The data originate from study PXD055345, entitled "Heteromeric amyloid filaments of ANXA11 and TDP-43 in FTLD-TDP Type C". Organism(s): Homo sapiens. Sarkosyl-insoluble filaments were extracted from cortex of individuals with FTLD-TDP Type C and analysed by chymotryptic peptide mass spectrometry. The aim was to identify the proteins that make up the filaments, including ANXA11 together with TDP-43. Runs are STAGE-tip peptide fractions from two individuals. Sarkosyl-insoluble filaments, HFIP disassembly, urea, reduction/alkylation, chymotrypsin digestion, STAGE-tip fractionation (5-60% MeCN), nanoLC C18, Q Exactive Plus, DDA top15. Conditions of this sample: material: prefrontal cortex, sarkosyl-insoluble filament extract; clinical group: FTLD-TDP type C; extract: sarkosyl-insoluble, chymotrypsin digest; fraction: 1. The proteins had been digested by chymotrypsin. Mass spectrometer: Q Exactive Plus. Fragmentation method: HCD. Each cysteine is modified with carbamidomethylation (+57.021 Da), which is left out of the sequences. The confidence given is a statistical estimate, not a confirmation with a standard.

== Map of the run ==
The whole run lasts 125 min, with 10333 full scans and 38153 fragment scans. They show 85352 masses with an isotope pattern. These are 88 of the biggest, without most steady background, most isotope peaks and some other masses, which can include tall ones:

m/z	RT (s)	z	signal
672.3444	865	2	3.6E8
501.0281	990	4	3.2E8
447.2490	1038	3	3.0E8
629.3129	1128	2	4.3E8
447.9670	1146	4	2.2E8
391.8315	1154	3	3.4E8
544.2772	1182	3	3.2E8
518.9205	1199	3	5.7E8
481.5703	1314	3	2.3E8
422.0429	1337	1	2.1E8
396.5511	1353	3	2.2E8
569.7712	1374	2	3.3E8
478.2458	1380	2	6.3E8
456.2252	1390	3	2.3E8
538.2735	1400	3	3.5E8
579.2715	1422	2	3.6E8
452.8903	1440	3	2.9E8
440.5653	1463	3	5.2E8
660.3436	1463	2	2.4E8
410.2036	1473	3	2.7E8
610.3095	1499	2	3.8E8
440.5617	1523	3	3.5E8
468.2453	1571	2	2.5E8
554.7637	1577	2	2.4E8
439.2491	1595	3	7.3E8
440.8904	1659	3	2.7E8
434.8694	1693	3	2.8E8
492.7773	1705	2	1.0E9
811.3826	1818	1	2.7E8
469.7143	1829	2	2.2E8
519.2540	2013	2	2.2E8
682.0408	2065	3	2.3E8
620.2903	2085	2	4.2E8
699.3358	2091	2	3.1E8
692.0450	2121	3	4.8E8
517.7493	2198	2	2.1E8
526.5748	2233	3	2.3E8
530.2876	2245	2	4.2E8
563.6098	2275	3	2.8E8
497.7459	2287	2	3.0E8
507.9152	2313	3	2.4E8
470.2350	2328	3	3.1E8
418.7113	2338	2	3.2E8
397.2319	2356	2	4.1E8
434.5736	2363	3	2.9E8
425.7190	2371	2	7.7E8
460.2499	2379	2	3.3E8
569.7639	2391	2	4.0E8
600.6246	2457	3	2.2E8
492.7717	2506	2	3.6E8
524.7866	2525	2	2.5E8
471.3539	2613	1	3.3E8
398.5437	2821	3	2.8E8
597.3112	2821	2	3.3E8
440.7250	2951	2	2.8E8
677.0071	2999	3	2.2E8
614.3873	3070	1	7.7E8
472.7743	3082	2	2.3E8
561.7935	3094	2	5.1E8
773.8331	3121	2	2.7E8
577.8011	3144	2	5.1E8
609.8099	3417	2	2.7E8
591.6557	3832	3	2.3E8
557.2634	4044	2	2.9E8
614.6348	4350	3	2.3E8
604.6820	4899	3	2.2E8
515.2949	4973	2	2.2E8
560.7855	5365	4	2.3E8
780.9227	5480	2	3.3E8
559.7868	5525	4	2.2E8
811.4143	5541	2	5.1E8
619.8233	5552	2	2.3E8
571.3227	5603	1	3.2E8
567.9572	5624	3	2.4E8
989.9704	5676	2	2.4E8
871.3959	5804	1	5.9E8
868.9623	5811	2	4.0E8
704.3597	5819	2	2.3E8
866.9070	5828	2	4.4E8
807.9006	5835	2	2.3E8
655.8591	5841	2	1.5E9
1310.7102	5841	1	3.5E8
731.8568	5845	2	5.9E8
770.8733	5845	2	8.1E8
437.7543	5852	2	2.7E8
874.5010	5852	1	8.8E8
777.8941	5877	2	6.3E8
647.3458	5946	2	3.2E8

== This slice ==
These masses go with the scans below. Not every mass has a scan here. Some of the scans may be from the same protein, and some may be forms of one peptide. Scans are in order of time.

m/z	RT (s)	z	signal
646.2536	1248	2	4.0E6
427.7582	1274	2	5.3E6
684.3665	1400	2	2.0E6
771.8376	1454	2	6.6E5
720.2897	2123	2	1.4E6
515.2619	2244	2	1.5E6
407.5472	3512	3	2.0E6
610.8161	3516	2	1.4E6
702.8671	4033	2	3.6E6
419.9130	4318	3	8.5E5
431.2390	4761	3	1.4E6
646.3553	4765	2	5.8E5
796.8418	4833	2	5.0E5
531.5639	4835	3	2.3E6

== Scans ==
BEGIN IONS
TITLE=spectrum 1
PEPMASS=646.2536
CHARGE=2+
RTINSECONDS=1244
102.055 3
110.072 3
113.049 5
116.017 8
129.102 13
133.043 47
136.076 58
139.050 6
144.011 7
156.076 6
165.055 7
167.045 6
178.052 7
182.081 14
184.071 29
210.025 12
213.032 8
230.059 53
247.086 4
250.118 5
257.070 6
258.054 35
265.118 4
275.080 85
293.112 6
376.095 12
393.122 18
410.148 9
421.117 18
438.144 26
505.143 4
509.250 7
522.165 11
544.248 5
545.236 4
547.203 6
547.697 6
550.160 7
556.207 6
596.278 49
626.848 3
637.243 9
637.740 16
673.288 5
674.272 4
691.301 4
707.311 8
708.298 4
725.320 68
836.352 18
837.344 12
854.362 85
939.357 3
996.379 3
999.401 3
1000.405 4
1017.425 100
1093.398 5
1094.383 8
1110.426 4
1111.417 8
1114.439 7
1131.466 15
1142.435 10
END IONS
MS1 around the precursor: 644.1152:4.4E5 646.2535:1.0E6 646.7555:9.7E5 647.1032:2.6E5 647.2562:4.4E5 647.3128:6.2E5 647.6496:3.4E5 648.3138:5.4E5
Candidates, best first:
1. CNYEESRGNY | 0.99
Source protein: 4-aminobutyrate aminotransferase, mitochondrial (ABAT, P80404)
Explained peaks:
102.055	immonium E
133.043	a1
136.076	immonium Y
182.081	y1
247.086	a2
257.070	b2-H2O
258.054	b2-NH3
265.118	internal YE-CO
275.080	b2
293.112	internal YE
410.148	a3
421.117	b3-NH3
438.144	b3
509.250	y4
547.203	b9-NH3 2+
550.160	b4-NH3
596.278	y5
637.243	precursor-H2O 2+
637.740	precursor-NH3 2+
707.311	y6-H2O
708.298	y6-NH3
725.320	y6
836.352	y7-H2O
837.344	y7-NH3
854.362	y7
939.357	b7
996.379	b8
1000.405	y8-NH3
1017.425	y8
1093.398	b9-NH3
1110.426	b9
1114.439	y9-NH3
1131.466	y9

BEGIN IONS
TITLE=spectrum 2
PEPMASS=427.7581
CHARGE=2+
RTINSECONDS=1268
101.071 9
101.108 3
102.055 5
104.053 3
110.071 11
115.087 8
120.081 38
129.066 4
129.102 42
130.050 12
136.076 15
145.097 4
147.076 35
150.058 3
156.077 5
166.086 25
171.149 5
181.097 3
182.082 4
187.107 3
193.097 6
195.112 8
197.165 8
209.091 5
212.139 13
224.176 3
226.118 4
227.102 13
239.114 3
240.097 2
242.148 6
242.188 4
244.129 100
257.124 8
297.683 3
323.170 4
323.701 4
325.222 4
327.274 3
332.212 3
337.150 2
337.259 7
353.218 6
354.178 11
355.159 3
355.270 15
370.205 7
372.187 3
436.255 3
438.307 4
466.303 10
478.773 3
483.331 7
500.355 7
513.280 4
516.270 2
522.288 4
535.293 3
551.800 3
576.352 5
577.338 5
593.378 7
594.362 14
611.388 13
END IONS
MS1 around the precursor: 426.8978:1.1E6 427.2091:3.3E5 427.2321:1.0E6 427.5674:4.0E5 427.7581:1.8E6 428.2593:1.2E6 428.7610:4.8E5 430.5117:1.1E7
Candidates, best first:
1. KLIQQPQ | 0.95
Source protein: 4-aminobutyrate aminotransferase, mitochondrial (ABAT, P80404)
Explained peaks:
101.071	immonium Q
101.108	a1
129.066	y1-H2O
130.050	y1-NH3
147.076	y1
224.176	b2-H2O
226.118	y2-H2O
227.102	y2-NH3
242.148	internal IQ
242.188	b2
244.129	y2
257.124	internal QQ
297.683	b5-NH3 2+
327.274	a3
337.259	b3-H2O
354.178	y3-H2O
355.159	y3-NH3
355.270	b3
370.205	internal IQQ
372.187	y3
466.303	b4-NH3
483.331	b4
593.378	b5-H2O
594.362	b5-NH3
611.388	b5

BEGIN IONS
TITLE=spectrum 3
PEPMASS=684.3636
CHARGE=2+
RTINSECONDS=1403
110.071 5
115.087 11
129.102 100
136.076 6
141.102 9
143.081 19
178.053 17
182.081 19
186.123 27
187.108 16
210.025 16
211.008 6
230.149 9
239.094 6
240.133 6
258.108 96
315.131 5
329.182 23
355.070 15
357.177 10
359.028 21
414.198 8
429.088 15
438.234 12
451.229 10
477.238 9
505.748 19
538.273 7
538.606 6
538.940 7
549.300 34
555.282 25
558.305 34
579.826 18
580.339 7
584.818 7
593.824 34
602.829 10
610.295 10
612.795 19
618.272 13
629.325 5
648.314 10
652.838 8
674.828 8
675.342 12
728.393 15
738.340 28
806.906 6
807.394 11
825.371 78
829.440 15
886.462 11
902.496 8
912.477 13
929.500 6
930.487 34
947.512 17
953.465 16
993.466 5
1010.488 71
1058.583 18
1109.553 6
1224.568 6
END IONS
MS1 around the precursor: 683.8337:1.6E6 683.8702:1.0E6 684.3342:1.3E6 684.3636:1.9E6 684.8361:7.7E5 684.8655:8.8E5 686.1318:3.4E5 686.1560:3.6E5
Candidates, best first:
1. LIRESETTKGAY | 0.99
Source protein: Tyrosine-protein kinase Fyn (FYN, P06241) (or a close relative)
Explained peaks:
136.076	immonium Y
182.081	y1
438.234	y4
549.300	b10-H2O 2+
558.305	b10 2+
584.818	b11-H2O 2+
593.824	b11 2+
728.393	b6
829.440	b7
902.496	a8
912.477	b8-H2O
930.487	b8
1058.583	b9
Apparently also in the isolation window: AADVGKSGTEREF (2+), giving b2 143.081, b3 258.108, b4 357.177, b5 414.198, y3 451.229, b7 629.325, y6 738.340, y7 825.371, y8 953.465, y9 1010.488, y10 1109.553

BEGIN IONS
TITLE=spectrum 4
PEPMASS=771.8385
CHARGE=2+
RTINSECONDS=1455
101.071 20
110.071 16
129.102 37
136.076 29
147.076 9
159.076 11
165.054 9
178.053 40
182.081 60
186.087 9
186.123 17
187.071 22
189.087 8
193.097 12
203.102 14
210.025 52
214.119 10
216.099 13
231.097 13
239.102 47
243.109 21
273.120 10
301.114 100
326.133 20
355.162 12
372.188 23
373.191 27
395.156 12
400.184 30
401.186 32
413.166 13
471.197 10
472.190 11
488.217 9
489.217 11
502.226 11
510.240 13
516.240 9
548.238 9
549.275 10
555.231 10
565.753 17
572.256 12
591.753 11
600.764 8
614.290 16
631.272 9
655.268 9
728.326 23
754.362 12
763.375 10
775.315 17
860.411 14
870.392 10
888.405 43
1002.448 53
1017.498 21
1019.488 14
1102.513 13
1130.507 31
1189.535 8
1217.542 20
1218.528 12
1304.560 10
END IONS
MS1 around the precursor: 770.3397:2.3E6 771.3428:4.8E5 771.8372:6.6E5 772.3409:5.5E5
Candidates, best first:
1. TEERDGSLNQSSGY | 0.99
Source protein: Tyrosine-protein kinase Fyn (FYN, P06241)
Explained peaks:
101.071	immonium Q
136.076	immonium Y
182.081	y1
203.102	a2
231.097	b2
239.102	y2
326.133	y3
372.188	internal GSLN
395.156	y4-H2O
413.166	y4
516.240	b4
565.753	b10 2+
600.764	b11-NH3 2+
631.272	b5
655.268	y6
775.315	b7
860.411	a8
870.392	b8-H2O
888.405	b8
1002.448	b9
1102.513	a10
1130.507	b10
1217.542	b11
1304.560	b12

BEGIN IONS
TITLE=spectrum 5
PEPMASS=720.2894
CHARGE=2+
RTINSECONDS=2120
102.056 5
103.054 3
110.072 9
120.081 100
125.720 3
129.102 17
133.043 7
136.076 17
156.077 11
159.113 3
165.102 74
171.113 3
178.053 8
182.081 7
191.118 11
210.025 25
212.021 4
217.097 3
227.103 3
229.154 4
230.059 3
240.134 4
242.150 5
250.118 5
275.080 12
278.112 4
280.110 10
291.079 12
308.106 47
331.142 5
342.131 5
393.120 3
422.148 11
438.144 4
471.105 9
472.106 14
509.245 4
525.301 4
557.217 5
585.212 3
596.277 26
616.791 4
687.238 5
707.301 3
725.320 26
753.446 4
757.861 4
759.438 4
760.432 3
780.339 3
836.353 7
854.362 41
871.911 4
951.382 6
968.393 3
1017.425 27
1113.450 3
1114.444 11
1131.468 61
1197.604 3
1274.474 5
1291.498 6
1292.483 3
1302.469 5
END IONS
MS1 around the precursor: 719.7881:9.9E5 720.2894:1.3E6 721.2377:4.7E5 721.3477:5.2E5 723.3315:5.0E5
Candidates, best first:
1. FCNYEESRGNY with an M+1 precursor | 0.99
Source protein: 4-aminobutyrate aminotransferase, mitochondrial (ABAT, P80404)
Explained peaks:
102.056	immonium E
120.081	immonium F
133.043	immonium C(cam)
136.076	immonium Y
182.081	y1
275.080	internal CN
278.112	y2-H2O
280.110	a2
308.106	b2
422.148	b3
438.144	internal CNY
509.245	y4
557.217	a4
585.212	b4
596.277	y5
725.320	y6
836.353	y7-H2O
854.362	y7
1017.425	y8
1113.450	y9-H2O
1114.444	y9-NH3
1131.468	y9
1274.474	y10-NH3
1291.498	y10

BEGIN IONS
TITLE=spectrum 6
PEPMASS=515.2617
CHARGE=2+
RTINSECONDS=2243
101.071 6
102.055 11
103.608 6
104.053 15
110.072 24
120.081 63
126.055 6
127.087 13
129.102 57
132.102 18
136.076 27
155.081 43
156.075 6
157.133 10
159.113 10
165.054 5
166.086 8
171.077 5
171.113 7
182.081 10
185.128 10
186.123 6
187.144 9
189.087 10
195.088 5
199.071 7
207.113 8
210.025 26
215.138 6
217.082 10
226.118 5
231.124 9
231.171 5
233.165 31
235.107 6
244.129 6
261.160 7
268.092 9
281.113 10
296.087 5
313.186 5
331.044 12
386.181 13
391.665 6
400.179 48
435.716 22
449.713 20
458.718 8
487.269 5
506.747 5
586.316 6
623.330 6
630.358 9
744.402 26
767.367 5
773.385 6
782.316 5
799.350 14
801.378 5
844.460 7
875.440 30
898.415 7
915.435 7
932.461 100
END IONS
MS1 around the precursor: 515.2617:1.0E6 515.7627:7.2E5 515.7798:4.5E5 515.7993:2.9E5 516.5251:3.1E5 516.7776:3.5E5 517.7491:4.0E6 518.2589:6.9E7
Candidates, best first:
1. PGMNNREVL | 0.99
Source protein: Tyrosine-protein kinase Fyn (FYN, P06241)
Explained peaks:
102.055	immonium E
104.053	immonium M
127.087	a2
132.102	y1
155.081	b2
231.171	y2
391.665	b7-NH3 2+
400.179	b7 2+
449.713	b8 2+
506.747	precursor-NH3 2+
630.358	y5
744.402	y6
799.350	b7
875.440	y7
898.415	b8
915.435	y8-NH3
932.461	y8

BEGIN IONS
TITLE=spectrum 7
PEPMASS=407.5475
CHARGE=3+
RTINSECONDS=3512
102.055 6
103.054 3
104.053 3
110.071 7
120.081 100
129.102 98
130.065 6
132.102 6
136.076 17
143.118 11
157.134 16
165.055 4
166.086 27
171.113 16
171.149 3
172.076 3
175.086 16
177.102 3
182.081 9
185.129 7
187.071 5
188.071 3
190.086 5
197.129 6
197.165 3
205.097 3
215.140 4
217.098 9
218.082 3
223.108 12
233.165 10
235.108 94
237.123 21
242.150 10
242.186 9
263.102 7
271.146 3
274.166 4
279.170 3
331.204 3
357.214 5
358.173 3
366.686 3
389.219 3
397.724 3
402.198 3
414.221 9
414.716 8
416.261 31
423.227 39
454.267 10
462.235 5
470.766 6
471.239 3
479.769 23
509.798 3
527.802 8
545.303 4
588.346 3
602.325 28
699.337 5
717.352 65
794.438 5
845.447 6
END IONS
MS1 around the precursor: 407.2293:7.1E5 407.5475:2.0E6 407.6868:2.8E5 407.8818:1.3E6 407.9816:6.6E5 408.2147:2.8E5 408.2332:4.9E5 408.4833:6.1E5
Candidates, best first:
1. DFLKDGEGRAL | 0.99
Source protein: Tyrosine-protein kinase Fyn (FYN, P06241)
Explained peaks:
102.055	immonium E
120.081	immonium F
132.102	y1
185.129	y2-H2O
187.071	internal GE
235.108	a2
242.186	internal LK
263.102	b2
357.214	internal LKD
358.173	b3-H2O
414.221	y8-H2O 2+
414.716	y8-NH3 2+
416.261	y4
423.227	y8 2+
470.766	y9-H2O 2+
479.769	y9 2+
545.303	y5
602.325	y6
699.337	y7-H2O
717.352	y7
845.447	y8

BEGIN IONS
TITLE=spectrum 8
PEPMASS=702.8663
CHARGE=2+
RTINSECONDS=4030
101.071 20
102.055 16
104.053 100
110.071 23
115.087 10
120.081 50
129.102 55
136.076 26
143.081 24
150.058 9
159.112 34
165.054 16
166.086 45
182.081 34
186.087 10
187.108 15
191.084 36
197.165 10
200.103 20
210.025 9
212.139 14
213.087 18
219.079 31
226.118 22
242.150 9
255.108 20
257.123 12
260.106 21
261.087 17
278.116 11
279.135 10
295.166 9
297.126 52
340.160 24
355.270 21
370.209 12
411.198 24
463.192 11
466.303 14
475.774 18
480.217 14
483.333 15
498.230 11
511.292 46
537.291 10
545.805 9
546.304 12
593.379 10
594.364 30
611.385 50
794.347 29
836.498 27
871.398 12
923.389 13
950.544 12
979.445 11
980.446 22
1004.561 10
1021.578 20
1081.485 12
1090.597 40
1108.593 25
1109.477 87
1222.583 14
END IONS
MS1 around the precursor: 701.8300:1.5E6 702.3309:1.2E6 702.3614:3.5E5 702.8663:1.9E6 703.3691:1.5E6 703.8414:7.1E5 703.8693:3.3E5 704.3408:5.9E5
Compared with scan 2, this peptide measures about 550.22 Da heavier. Shared peaks include scan 2's b3, b4 and b5. Moved by the same mass: that scan's y2 to 794.347 (y7 here).
Candidates, best first:
1. KLIQQPQNASMF | 0.99
Source protein: 4-aminobutyrate aminotransferase, mitochondrial (ABAT, P80404)
Explained peaks:
101.071	immonium Q
104.053	immonium M
120.081	immonium F
166.086	y1
186.087	internal NA
191.084	internal SM-CO
219.079	internal SM
226.118	internal QP
242.150	internal IQ
257.123	internal QQ
297.126	y2
340.160	internal PQN
355.270	b3
370.209	internal IQQ
411.198	internal PQNA
466.303	b4-NH3
475.774	b8 2+
483.333	b4
498.230	internal PQNAS
511.292	b9 2+
545.805	b10-H2O 2+
546.304	b10-H2O 2+ 13C
593.379	b5-H2O
594.364	b5-NH3
611.385	b5
794.347	y7
836.498	b7
950.544	b8
1021.578	b9
1090.597	b10-H2O

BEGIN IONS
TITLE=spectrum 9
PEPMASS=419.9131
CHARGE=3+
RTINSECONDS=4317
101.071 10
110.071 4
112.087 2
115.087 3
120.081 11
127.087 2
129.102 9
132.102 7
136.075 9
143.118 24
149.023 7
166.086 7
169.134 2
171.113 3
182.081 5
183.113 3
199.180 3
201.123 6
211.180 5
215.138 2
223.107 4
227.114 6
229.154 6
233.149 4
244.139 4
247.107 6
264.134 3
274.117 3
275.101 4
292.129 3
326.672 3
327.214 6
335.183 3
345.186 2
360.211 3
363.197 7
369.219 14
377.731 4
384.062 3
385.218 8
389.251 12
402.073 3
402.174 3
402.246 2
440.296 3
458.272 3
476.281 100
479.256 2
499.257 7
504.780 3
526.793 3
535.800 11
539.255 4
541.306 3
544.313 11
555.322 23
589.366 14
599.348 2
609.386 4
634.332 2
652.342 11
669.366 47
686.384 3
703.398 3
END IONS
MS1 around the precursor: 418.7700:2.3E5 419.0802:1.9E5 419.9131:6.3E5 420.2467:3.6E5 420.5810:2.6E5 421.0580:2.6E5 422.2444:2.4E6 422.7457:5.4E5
Candidates, best first:
1. GIRIDNLSRTL | 0.99
Source protein: Phospholipase D1 (PLD1, Q13393)
Explained peaks:
112.087	immonium R-NH3
132.102	y1
143.118	a2
171.113	b2
183.113	internal LS-H2O
201.123	internal LS
215.138	y2-H2O
233.149	y2
244.139	internal SR
326.672	b6-NH3 2+
327.214	b3
335.183	b6 2+
345.186	internal SRT
385.218	internal RID
389.251	y3
440.296	b4
458.272	y4-H2O
476.281	y4
499.257	internal RIDN
504.780	b9-NH3 2+
535.800	y9-NH3 2+
544.313	y9 2+
555.322	b5
589.366	y5
652.342	b6-NH3
669.366	b6
686.384	y6-NH3

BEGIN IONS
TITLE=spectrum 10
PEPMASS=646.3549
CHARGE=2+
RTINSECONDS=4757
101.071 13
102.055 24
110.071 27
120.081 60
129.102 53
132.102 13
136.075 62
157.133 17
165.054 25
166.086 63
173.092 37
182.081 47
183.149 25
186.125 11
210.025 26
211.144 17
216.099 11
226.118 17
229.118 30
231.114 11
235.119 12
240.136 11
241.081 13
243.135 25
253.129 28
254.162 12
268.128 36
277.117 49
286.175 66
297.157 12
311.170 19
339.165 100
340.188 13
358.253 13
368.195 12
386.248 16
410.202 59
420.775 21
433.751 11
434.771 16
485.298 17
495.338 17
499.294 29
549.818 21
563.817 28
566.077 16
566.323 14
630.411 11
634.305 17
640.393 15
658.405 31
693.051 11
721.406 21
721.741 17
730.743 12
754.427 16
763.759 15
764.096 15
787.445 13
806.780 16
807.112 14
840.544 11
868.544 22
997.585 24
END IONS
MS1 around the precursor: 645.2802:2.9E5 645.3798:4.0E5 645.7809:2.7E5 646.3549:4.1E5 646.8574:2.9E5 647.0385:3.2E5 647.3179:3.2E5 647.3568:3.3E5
Candidates, best first:
1. PRLKYPLEEF | 0.99
Source protein: 4-aminobutyrate aminotransferase, mitochondrial (ABAT, P80404)
Explained peaks:
102.055	immonium E
120.081	immonium F
136.075	immonium Y
166.086	y1
254.162	b2
277.117	y2-H2O
340.188	internal PLE
434.771	b7 2+
495.338	b4
499.294	b8 2+
563.817	b9 2+
630.411	a5
634.305	y5
640.393	b5-H2O
658.405	b5
840.544	a7
868.544	b7
997.585	b8

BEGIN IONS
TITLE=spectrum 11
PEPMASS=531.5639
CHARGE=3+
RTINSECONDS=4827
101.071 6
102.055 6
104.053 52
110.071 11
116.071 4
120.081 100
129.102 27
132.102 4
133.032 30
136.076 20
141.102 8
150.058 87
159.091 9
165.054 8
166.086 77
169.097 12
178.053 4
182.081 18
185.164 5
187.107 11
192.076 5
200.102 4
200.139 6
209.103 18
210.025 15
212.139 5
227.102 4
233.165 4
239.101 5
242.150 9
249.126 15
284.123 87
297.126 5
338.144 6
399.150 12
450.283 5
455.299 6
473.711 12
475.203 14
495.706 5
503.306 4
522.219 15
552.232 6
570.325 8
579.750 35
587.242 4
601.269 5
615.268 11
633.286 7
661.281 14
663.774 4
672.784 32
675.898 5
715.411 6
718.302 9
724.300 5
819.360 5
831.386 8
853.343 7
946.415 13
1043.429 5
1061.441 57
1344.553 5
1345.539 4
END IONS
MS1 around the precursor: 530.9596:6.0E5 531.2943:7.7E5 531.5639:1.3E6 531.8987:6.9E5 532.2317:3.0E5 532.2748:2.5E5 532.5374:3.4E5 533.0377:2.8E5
Candidates, best first:
1. AHEHWGLDDPADVM | 0.99
Source protein: 4-aminobutyrate aminotransferase, mitochondrial (ABAT, P80404)
Explained peaks:
102.055	immonium E
104.053	immonium M
110.071	immonium H
141.102	internal PA-CO
150.058	y1
159.091	immonium W
169.097	internal PA
209.103	b2
249.126	y2
284.123	internal DPA
338.144	b3
399.150	internal DDPA
473.711	b8 2+
475.203	b4
522.219	b9-H2O 2+
579.750	b10 2+
615.268	b11 2+
633.286	a5
661.281	b5
663.774	b12-H2O 2+
672.784	b12 2+
718.302	b6
831.386	b7
946.415	b8
1043.429	b9-H2O
1061.441	b9
1344.553	b12

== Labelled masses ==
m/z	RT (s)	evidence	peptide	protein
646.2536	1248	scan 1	CNYEESRGNY	ABAT
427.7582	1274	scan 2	KLIQQPQ	ABAT
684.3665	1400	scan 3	LIRESETTKGAY	FYN (or a close relative)
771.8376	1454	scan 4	TEERDGSLNQSSGY	FYN
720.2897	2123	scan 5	FCNYEESRGNY with an M+1 precursor	ABAT
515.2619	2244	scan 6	PGMNNREVL	FYN
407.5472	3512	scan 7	DFLKDGEGRAL	FYN
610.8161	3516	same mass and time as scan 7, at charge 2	DFLKDGEGRAL	FYN
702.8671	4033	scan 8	KLIQQPQNASMF	ABAT
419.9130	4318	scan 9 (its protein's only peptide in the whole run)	GIRIDNLSRTL	PLD1 (rests on one peptide)
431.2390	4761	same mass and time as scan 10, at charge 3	PRLKYPLEEF	ABAT
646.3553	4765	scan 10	PRLKYPLEEF	ABAT
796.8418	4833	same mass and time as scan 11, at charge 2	AHEHWGLDDPADVM	ABAT
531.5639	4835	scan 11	AHEHWGLDDPADVM	ABAT

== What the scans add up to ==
- Scans 1, 2, 5, 8, 10 and 11: 6 peptides of 4-aminobutyrate aminotransferase, mitochondrial (ABAT, P80404). These scans cover residues 74-84, 114-125, 249-258 and 340-353 of its 500 residues.
- Scans 3, 4, 6 and 7: 4 peptides of Tyrosine-protein kinase Fyn (FYN, P06241). These scans cover residues 15-28, 174-185, 352-362 and 468-476 of its 537 residues. 1 of the peptides could also come from a close relative.